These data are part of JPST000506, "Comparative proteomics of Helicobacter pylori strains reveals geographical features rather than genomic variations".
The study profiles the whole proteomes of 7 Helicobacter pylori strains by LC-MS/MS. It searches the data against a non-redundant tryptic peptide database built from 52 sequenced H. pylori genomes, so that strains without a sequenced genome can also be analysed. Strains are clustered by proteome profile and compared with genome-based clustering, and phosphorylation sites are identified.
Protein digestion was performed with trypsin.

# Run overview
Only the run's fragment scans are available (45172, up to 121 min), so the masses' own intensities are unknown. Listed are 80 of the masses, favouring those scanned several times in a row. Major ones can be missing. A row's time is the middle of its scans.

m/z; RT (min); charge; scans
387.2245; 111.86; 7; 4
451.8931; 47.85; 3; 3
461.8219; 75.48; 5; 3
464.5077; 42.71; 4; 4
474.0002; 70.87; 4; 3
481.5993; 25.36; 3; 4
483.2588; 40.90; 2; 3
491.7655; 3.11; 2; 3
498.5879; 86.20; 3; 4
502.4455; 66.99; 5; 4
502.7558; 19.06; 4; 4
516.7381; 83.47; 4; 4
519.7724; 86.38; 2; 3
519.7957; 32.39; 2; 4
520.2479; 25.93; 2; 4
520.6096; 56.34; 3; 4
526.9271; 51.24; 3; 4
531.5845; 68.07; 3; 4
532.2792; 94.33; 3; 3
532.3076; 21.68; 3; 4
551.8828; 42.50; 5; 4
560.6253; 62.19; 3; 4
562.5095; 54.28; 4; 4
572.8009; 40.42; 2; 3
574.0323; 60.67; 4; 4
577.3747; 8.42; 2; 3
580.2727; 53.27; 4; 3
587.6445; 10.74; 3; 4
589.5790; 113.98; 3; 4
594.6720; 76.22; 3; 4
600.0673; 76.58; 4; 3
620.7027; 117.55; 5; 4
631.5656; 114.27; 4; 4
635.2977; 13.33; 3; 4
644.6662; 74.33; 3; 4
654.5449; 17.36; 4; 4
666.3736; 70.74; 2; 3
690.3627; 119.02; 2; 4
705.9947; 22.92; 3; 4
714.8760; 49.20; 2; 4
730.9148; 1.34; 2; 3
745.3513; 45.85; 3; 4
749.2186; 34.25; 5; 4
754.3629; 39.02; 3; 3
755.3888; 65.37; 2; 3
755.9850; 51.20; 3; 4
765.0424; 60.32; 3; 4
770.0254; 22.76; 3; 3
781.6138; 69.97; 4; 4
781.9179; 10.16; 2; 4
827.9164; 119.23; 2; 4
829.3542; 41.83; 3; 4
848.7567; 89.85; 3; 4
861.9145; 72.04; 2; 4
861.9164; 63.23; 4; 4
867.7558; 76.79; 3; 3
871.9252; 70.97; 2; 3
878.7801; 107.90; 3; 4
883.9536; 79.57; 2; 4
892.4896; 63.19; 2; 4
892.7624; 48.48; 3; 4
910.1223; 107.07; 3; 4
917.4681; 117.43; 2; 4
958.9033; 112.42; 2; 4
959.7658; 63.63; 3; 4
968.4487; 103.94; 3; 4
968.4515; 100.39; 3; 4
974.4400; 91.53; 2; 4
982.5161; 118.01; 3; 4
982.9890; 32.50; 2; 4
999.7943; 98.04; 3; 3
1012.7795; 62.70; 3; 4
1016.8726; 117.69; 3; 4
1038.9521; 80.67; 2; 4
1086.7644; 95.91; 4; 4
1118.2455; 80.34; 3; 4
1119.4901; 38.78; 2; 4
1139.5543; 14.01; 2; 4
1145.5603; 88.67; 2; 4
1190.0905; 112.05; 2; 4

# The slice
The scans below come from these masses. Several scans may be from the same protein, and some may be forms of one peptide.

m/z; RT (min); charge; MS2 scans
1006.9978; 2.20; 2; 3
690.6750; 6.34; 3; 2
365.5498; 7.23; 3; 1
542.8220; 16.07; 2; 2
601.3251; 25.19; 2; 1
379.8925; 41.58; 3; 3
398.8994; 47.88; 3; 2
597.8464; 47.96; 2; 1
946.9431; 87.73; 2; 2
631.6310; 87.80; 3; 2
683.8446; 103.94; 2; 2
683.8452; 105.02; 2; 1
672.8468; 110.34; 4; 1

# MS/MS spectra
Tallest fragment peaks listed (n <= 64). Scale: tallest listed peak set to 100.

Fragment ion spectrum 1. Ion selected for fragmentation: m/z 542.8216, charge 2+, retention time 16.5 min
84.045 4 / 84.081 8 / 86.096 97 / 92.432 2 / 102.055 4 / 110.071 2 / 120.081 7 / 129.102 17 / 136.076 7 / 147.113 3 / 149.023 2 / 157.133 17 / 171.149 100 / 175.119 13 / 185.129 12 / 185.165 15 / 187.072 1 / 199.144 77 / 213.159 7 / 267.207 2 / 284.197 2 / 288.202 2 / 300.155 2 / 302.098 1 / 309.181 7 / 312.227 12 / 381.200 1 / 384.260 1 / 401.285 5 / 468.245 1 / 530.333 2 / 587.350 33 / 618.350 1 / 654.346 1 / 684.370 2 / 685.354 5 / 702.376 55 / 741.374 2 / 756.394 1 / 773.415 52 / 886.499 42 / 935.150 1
Best match: VVLAN(+0.98)GEIIR
Confidence: very strong
Other candidates: none
Peak labels: 84.05 is immonium E-H2O | 86.10 is immonium L/I | 102.06 is immonium E | 157.13 is int. LA-CO | 171.15 is a_2+ | 175.12 is y_1+ | 185.13 is int. LA | 185.17 is int. VL-CO | 187.07 is int. AN(+0.98) | 199.14 is b_2+ | 213.16 is int. VL | 284.20 is int. VLA | 288.20 is y_2+ | 300.16 is int. LAN(+0.98) | 302.10 is int. N(+0.98)GE | 312.23 is b_3+ | 384.26 is y_3-NH3+ | 401.29 is y_3+ | 530.33 is y_4+ | 587.35 is y_5+ | 685.35 is y_6-NH3+ | 702.38 is y_6+ | 756.39 is y_7-NH3+ | 773.42 is y_7+ | 886.50 is y_8+

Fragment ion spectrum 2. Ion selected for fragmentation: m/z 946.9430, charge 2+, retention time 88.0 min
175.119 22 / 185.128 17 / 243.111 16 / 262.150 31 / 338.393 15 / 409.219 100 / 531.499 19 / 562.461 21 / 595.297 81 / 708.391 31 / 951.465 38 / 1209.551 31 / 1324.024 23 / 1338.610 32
Best match: IAQNEQEEQDLWFSR
Confidence: very strong
Other candidates: none
Peak labels: 175.12 is y_1+ | 185.13 is b_2+ | 243.11 is int. QN | 262.15 is y_2+ | 409.22 is y_3+ | 595.30 is y_4+ | 951.47 is y_7+ | 1209.55 is y_9+

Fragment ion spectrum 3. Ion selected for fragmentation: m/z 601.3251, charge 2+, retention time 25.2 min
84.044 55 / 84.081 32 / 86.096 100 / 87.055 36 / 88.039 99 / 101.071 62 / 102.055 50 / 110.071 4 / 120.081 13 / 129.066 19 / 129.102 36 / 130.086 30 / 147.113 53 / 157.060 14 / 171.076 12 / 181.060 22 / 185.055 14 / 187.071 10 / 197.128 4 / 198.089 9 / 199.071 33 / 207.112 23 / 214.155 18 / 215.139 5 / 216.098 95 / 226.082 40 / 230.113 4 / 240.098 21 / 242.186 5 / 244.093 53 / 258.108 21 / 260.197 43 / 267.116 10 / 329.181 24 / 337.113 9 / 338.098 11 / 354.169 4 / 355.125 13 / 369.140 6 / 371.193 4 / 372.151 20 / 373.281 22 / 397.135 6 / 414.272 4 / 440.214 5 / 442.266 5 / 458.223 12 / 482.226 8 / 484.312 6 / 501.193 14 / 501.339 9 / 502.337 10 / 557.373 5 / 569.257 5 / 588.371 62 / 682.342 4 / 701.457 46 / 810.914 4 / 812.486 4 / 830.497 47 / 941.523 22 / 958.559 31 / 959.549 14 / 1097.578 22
Best match: NEQEISQILK
Confidence: very strong
Other candidates: none
Peak labels: 84.04 is immonium E-H2O | 84.08 is immonium K-NH3 | 86.10 is immonium L/I | 87.06 is a_1+ | 101.07 is immonium Q | 102.06 is immonium E | 129.10 is y_1-H2O+ | 130.09 is y_1-NH3+ | 147.11 is y_1+ | 216.10 is a_2+ | 226.08 is b_2-H2O+ | 230.11 is int. EQ-CO | 240.10 is int. EQ-H2O | 242.19 is y_2-H2O+ | 244.09 is b_2+ | 258.11 is int. EQ | 260.20 is y_2+ | 329.18 is int. ISQ | 355.13 is b_3-NH3+ | 371.19 is int. QEI | 372.15 is b_3+ | 373.28 is y_3+ | 442.27 is int. ISQI | 458.22 is int. QEIS | 484.31 is y_4-NH3+ | 501.19 is b_4+ | 501.34 is y_4+ | 588.37 is y_5+ | 701.46 is y_6+ | 812.49 is y_7-H2O+ | 830.50 is y_7+ | 941.52 is y_8-NH3+ | 958.56 is y_8+

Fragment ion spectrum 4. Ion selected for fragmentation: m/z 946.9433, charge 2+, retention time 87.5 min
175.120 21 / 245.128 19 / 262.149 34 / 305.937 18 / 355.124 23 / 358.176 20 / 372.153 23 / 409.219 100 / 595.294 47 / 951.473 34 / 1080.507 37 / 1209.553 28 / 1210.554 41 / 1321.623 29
The same precursor as scan 2. The peaks in common include scan 2's y_1+, y_2+, y_3+, y_4+, y_7+ and y_9+.
Best match: IAQNEQEEQDLWFSR
Confidence: very strong
Other candidates: none
Peak labels: 175.12 is y_1+ | 245.13 is y_2-NH3+ | 262.15 is y_2+ | 372.15 is int. QNE | 409.22 is y_3+ | 595.29 is y_4+ | 951.47 is y_7+ | 1080.51 is y_8+ | 1209.55 is y_9+ | 1210.55 is y_9+ iso1

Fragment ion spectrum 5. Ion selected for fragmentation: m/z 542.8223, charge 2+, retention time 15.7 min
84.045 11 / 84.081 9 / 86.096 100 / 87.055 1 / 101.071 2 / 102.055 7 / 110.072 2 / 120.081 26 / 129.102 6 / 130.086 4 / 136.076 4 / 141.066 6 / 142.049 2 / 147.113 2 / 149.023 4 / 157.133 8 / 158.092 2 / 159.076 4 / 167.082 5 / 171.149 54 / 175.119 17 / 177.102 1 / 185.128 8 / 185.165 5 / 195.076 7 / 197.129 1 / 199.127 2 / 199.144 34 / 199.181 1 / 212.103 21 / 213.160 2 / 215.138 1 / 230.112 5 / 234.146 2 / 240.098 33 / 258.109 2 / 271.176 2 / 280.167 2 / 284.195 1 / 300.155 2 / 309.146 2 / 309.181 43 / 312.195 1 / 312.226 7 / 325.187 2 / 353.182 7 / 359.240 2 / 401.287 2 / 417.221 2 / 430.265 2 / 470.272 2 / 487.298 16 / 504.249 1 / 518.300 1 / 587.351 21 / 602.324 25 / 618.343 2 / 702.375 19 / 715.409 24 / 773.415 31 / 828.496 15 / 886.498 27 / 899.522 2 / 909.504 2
Same precursor as scan 1. The peaks in common include scan 1's b_2+, b_3+, y_1+, y_3+, y_5+, y_6+, y_7+ and y_8+.
Best match: VVLAN(+0.98)GEIIR
Confidence: very strong
Other candidates: none
Peak labels: 84.05 is immonium E-H2O | 86.10 is immonium L/I | 102.06 is immonium E | 157.13 is int. LA-CO | 158.09 is y_1-NH3+ | 171.15 is a_2+ | 175.12 is y_1+ | 185.13 is int. LA | 185.17 is int. VL-CO | 199.14 is b_2+ | 213.16 is int. VL | 271.18 is y_2-NH3+ | 284.20 is int. VLA | 300.16 is int. LAN(+0.98) | 312.23 is b_3+ | 401.29 is y_3+ | 587.35 is y_5+ | 702.38 is y_6+ | 773.42 is y_7+ | 886.50 is y_8+

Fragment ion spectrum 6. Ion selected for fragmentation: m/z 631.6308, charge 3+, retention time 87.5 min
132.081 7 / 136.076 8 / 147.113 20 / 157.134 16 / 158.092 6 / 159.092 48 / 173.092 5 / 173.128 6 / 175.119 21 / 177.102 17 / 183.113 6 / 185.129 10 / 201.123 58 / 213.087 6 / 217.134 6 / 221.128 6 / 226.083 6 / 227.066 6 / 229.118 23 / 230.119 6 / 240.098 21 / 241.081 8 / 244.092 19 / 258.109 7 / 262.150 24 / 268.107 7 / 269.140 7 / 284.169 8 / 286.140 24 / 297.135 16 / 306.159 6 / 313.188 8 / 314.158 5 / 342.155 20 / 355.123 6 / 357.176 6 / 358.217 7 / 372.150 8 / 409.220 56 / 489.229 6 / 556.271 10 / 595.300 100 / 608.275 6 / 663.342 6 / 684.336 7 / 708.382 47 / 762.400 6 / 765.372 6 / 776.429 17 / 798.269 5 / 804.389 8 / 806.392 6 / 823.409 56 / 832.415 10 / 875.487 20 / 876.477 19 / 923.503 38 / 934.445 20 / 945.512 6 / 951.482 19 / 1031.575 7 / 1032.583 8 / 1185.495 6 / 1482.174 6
Same neutral mass as scan 2, at another charge and at about the same time. The peaks in common include scan 2's b_2+, y_1+, y_2+, y_3+, y_4+ and y_7+.
Best match: IAQNEQEEQDLWFSR
Confidence: very strong
Other candidates: none
Peak labels: 157.13 is a_2+ | 158.09 is y_1-NH3+ | 159.09 is immonium W | 175.12 is y_1+ | 185.13 is b_2+ | 201.12 is int. DL-CO | 226.08 is int. NE-H2O | 229.12 is int. DL | 240.10 is int. EQ-H2O | 244.09 is int. NE | 258.11 is int. EQ | 262.15 is y_2+ | 313.19 is b_3+ | 357.18 is int. QDL | 372.15 is int. QNE | 409.22 is y_3+ | 556.27 is b_5+ | 595.30 is y_4+ | 684.34 is b_6+ | 708.38 is y_5+ | 806.39 is y_6-NH3+ | 823.41 is y_6+ | 934.45 is y_7-NH3+ | 951.48 is y_7+ | 1185.50 is b_10+

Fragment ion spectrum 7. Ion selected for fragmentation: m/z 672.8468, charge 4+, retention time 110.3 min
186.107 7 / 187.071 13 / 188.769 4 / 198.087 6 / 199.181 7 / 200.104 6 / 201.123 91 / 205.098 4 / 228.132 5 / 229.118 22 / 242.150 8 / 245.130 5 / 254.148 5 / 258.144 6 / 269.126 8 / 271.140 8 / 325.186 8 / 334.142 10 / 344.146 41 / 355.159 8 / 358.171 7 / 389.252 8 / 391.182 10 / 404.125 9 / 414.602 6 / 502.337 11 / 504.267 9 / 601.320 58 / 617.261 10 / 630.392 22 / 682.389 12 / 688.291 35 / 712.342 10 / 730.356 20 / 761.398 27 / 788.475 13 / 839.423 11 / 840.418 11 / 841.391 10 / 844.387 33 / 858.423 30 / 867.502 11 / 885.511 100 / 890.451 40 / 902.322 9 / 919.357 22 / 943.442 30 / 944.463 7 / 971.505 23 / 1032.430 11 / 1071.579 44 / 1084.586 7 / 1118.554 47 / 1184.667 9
Best match: unknown
Several fragments fit a peptide of similar m/z: DIDIESAVLEDK (2+, m/z 673.84): 229.12 is b_2+ | 344.15 is b_3+ | 391.18 is y_3+ | 504.27 is y_4+ | 890.45 is y_8+ | 1118.55 is y_10+

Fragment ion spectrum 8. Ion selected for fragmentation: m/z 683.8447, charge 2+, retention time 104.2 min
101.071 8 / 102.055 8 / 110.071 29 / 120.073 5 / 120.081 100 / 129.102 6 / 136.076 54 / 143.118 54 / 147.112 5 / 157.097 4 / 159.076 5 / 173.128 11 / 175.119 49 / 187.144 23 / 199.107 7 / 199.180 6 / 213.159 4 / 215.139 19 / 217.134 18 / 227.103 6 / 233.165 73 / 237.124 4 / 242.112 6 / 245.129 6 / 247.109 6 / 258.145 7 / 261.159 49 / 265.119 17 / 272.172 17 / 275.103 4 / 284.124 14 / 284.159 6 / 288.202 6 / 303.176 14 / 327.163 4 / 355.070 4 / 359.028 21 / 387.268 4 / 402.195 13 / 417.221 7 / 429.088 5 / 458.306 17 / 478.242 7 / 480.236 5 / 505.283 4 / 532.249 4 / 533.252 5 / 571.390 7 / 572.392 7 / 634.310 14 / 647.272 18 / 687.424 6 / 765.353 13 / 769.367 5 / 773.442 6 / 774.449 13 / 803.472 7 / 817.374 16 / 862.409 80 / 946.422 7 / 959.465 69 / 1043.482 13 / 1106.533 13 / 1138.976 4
Best match: LFFPPMTTEQR
Confidence: very strong
Other candidates: none
Peak labels: 101.07 is immonium Q | 102.06 is immonium E | 120.08 is immonium F | 175.12 is y_1+ | 217.13 is int. FP-CO | 233.17 is a_2+ | 245.13 is int. FP | 261.16 is b_2+ | 303.18 is y_2+ | 480.24 is y_8++ | 505.28 is b_4+ | 634.31 is y_5+ | 765.35 is y_6+ | 862.41 is y_7+ | 959.47 is y_8+ | 1106.53 is y_9+

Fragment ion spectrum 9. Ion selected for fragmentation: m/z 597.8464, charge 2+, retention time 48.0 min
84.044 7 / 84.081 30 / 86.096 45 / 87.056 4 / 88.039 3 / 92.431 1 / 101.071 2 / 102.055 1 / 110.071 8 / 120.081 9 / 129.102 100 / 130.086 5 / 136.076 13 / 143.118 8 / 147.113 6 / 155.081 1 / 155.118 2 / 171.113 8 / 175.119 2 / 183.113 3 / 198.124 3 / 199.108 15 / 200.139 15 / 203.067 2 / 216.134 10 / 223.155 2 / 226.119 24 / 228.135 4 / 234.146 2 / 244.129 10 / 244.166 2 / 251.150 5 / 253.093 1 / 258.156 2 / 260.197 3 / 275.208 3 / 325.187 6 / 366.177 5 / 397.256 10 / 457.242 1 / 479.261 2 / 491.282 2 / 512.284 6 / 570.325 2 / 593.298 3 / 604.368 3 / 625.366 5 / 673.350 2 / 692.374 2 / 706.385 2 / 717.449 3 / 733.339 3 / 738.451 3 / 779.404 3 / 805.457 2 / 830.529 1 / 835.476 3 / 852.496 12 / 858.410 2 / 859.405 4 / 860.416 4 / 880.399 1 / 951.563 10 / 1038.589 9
Best match: (+57.02)-VSVNILDHIK
Confidence: strong
Other candidates: none
Peak labels: 84.08 is immonium K-NH3 | 86.10 is immonium L/I | 87.06 is immonium N | 88.04 is immonium D | 110.07 is immonium H | 129.10 is a_1+ | 130.09 is y_1-NH3+ | 147.11 is y_1+ | 200.14 is int. NI-CO | 216.13 is a_2+ | 223.16 is int. HI-CO | 226.12 is b_2-H2O+ | 228.14 is int. NI | 244.13 is b_2+ | 251.15 is int. HI | 253.09 is int. DH | 260.20 is y_2+ | 325.19 is b_3-H2O+ | 366.18 is int. LDH | 397.26 is y_3+ | 457.24 is b_4+ | 479.26 is int. ILDH | 512.28 is y_4+ | 570.33 is b_5+ | 625.37 is y_5+ | 738.45 is y_6+ | 835.48 is y_7-NH3+ | 852.50 is y_7+ | 951.56 is y_8+ | 1038.59 is y_9+

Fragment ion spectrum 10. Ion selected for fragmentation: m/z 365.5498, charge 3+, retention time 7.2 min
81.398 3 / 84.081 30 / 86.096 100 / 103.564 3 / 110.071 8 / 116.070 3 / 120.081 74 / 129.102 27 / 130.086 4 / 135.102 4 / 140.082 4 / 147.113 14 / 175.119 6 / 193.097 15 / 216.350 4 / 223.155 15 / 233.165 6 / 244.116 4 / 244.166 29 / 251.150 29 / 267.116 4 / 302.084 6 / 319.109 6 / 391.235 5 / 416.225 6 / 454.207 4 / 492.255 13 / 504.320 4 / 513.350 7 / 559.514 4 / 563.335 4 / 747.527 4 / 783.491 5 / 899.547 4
Best match: HLPSGVIFPK
Confidence: very strong
Other candidates: none
Peak labels: 84.08 is immonium K-NH3 | 86.10 is immonium L/I | 110.07 is immonium H | 120.08 is immonium F | 129.10 is y_1-H2O+ | 130.09 is y_1-NH3+ | 147.11 is y_1+ | 223.16 is a_2+ | 244.17 is y_2+ | 251.15 is b_2+ | 391.24 is y_3+ | 492.26 is b_5+ | 504.32 is y_4+

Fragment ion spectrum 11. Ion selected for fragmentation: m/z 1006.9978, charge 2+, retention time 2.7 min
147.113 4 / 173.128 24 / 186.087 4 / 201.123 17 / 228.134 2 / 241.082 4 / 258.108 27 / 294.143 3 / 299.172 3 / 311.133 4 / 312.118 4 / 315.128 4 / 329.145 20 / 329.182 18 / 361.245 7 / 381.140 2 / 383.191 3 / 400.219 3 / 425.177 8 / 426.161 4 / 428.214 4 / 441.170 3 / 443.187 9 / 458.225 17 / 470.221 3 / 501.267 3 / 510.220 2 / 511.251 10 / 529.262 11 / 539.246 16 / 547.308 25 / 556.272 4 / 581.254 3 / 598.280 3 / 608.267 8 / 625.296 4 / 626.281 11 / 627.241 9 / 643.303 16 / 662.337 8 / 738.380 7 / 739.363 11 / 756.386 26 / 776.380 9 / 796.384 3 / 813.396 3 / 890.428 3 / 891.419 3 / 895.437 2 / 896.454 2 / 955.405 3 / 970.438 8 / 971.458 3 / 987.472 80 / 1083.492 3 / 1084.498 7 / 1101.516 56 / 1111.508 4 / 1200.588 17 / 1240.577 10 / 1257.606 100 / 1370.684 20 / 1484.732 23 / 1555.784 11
Best match: SIQEANIGVNPNNDGETIK
Confidence: very strong
Other candidates: none
Peak labels: 147.11 is y_1+ | 173.13 is a_2+ | 186.09 is int. AN | 201.12 is b_2+ | 228.13 is int. NI | 258.11 is int. QE | 299.17 is int. ANI | 311.13 is int. QEA-H2O | 315.13 is int. EAN | 329.15 is int. QEA | 329.18 is b_3+ | 361.25 is y_3+ | 428.21 is int. EANI | 441.17 is int. PNND | 443.19 is int. QEAN | 458.23 is b_4+ | 501.27 is a_5+ | 511.25 is b_5-H2O+ | 529.26 is b_5+ | 547.31 is y_5+ | 625.30 is b_6-H2O+ | 626.28 is b_6-NH3+ | 627.24 is int. PNNDGE | 643.30 is b_6+ | 662.34 is y_6+ | 738.38 is b_7-H2O+ | 739.36 is b_7-NH3+ | 756.39 is b_7+ | 776.38 is y_7+ | 796.38 is b_8-NH3+ | 890.43 is y_8+ | 970.44 is y_9-NH3+ | 987.47 is y_9+ | 1084.50 is y_10-NH3+ | 1101.52 is y_10+ | 1200.59 is y_11+ | 1240.58 is y_12-NH3+ | 1257.61 is y_12+ | 1370.68 is y_13+ | 1484.73 is y_14+ | 1555.78 is y_15+

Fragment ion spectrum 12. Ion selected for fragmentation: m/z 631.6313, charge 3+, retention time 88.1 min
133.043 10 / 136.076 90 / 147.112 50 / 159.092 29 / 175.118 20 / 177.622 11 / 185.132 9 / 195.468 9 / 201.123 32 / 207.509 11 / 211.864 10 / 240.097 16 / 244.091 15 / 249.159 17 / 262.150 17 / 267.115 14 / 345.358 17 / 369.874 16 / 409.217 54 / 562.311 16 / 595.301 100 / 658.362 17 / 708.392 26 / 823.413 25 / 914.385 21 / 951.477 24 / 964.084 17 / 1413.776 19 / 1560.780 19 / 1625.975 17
The same neutral mass as scan 4, in a different charge state. Recurring here: scan 4's y_1+, y_2+, y_3+, y_4+ and y_7+.
Best match: IAQNEQEEQDLWFSR
Confidence: very strong
Other candidates: none
Peak labels: 159.09 is immonium W | 175.12 is y_1+ | 262.15 is y_2+ | 409.22 is y_3+ | 595.30 is y_4+ | 708.39 is y_5+ | 823.41 is y_6+ | 951.48 is y_7+

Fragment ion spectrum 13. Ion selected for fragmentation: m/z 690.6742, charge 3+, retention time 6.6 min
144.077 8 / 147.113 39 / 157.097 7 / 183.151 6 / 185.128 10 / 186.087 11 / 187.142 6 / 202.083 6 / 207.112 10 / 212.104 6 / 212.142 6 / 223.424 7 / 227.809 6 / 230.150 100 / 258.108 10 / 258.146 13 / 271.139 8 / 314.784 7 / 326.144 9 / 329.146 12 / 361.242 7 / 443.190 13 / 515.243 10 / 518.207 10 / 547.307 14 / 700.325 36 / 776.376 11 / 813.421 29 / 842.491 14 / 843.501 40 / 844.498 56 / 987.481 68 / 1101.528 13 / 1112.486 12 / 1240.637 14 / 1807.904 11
Compared with scan 11, the neutral mass is about 57.02 Da heavier. Recurring here: scan 11's y_1+, y_3+, y_5+, y_7+, y_9+ and y_10+. Moved by the same mass: that scan's b_2+ to 258.15, b_4+ to 515.24, b_6+ to 700.33, b_7+ to 813.42.
Best match: (+57.02)-SIQEANIGVNPNNDGETIK
Confidence: moderate
Other candidates: none
Peak labels: 147.11 is y_1+ | 157.10 is int. GV | 186.09 is int. AN | 212.10 is int. NP | 230.15 is a_2+ | 258.11 is int. QE | 258.15 is b_2+ | 271.14 is int. GVN | 326.14 is int. NPN | 329.15 is int. QEA | 361.24 is y_3+ | 443.19 is int. QEAN | 515.24 is b_4+ | 547.31 is y_5+ | 700.33 is b_6+ | 776.38 is y_7+ | 813.42 is b_7+ | 987.48 is y_9+ | 1101.53 is y_10+

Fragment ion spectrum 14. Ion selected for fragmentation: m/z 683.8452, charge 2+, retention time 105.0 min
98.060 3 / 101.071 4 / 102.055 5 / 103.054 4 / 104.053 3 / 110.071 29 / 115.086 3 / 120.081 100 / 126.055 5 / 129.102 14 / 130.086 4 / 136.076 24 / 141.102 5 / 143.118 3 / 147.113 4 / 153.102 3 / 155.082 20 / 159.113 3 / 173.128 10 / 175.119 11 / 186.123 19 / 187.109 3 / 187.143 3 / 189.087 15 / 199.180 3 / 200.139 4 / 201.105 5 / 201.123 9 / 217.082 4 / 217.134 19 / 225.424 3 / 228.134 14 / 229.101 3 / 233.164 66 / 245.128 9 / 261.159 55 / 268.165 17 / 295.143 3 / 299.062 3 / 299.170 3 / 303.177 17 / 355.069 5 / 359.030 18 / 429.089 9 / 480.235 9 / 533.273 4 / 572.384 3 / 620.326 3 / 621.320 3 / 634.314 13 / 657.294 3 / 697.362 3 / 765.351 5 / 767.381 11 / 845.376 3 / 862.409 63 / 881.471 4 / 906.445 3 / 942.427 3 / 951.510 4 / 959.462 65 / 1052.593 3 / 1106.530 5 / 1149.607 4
The same precursor as scan 8. Shared peaks include that scan's y_1+, y_2+, y_5+, y_6+, y_7+, y_8+, y_8++ and y_9+.
Best match: LFFPPMTTEQR
Confidence: very strong
Other candidates: none
Peak labels: 101.07 is immonium Q | 102.06 is immonium E | 104.05 is immonium M | 120.08 is immonium F | 175.12 is y_1+ | 201.11 is int. PM-CO | 217.13 is int. FP-CO | 229.10 is int. PM | 233.16 is a_2+ | 245.13 is int. FP | 261.16 is b_2+ | 295.14 is int. FF | 303.18 is y_2+ | 480.24 is y_8++ | 634.31 is y_5+ | 657.29 is int. PPMTTE | 765.35 is y_6+ | 845.38 is y_7-NH3+ | 862.41 is y_7+ | 942.43 is y_8-NH3+ | 959.46 is y_8+ | 1106.53 is y_9+

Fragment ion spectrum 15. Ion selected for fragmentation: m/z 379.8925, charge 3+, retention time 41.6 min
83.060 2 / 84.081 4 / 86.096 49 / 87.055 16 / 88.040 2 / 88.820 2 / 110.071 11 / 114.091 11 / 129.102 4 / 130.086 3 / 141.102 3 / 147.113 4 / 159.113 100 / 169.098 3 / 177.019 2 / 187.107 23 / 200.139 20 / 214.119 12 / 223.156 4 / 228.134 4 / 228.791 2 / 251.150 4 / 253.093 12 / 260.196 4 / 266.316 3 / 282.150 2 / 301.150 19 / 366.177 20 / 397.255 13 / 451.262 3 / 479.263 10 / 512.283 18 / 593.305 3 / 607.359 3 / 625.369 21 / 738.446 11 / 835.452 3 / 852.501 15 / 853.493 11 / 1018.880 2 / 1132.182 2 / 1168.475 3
Against scan 9, the neutral mass is about 57.02 Da lighter. The peaks in common include that scan's y_1+, y_2+, y_3+, y_4+, y_5+, y_6+ and y_7+. Moved by the same mass: scan 9's b_2+ to 187.11.
Best match: VSVNILDHIK
Confidence: very strong
Other candidates: none
Peak labels: 84.08 is immonium K-NH3 | 86.10 is immonium L/I | 87.06 is immonium N | 88.04 is immonium D | 110.07 is immonium H | 129.10 is y_1-H2O+ | 130.09 is y_1-NH3+ | 147.11 is y_1+ | 159.11 is a_2+ | 169.10 is b_2-H2O+ | 187.11 is b_2+ | 200.14 is int. NI-CO | 214.12 is int. VN | 223.16 is int. HI-CO | 228.13 is int. NI | 251.15 is int. HI | 253.09 is int. DH | 260.20 is y_2+ | 301.15 is int. SVN | 366.18 is int. LDH | 397.26 is y_3+ | 479.26 is int. ILDH | 512.28 is y_4+ | 607.36 is y_5-H2O+ | 625.37 is y_5+ | 738.45 is y_6+ | 835.45 is y_7-NH3+ | 852.50 is y_7+

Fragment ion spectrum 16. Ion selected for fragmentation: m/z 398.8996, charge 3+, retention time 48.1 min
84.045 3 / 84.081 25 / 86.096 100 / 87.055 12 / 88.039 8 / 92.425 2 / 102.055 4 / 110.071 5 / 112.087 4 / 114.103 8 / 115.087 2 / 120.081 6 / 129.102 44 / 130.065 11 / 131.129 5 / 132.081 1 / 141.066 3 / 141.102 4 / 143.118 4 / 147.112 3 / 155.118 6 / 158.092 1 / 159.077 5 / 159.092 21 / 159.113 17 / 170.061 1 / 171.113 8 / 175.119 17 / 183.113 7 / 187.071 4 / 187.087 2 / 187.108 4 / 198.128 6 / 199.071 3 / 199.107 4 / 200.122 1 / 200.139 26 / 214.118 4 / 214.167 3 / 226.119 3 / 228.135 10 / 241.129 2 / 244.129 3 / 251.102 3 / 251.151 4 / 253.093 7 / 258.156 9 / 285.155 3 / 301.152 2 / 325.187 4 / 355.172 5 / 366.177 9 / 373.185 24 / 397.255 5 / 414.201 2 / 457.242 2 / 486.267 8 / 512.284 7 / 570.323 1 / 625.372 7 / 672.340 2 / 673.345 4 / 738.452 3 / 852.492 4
Same neutral mass as scan 9, at another charge and at about the same time. The peaks in common include scan 9's b_4+, b_5+, y_1+, y_3+, y_4+, y_5+, y_6+ and y_7+.
Best match: (+57.02)-VSVNILDHIK
Confidence: moderate
Other candidates: none
Peak labels: 84.08 is immonium K-NH3 | 86.10 is immonium L/I | 87.06 is immonium N | 88.04 is immonium D | 110.07 is immonium H | 129.10 is a_1+ | 147.11 is y_1+ | 226.12 is b_2-H2O+ | 244.13 is b_2+ | 301.15 is int. SVN | 325.19 is b_3-H2O+ | 366.18 is int. LDH | 397.26 is y_3+ | 457.24 is b_4+ | 512.28 is y_4+ | 570.32 is b_5+ | 625.37 is y_5+ | 738.45 is y_6+ | 852.49 is y_7+

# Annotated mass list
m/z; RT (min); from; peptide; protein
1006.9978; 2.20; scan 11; SIQEANIGVNPNNDGETIK; frr
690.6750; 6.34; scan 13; (+57.02)-SIQEANIGVNPNNDGETIK (uncertain); frr, if the peptide is right
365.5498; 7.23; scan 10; HLPSGVIFPK; glcD
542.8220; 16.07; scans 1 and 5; VVLAN(+0.98)GEIIR; glcD
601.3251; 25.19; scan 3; NEQEISQILK; glcD
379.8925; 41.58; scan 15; VSVNILDHIK; frr
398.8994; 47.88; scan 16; (+57.02)-VSVNILDHIK (uncertain); frr, if the peptide is right
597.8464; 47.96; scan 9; (+57.02)-VSVNILDHIK; frr
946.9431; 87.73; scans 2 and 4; IAQNEQEEQDLWFSR; glcD
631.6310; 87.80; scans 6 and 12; IAQNEQEEQDLWFSR; glcD
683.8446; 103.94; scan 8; LFFPPMTTEQR; frr
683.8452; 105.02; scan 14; LFFPPMTTEQR; frr
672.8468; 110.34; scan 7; unknown; -

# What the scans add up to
- Scans 1, 2, 3, 4, 5, 6, 10 and 12: 4 peptides of Glycolate oxidase subunit GlcD (glcD, A0AAE7P5E9). These scans cover residues 38-57, 169-178 and 310-324 of its 459 residues.
- Scans 8, 9, 11, 14 and 15: 3 peptides of Ribosome-recycling factor (frr, Q9ZJX1). These scans cover residues 32-41 and 81-110 of its 185 residues. Scans 13 and 16 may belong here too.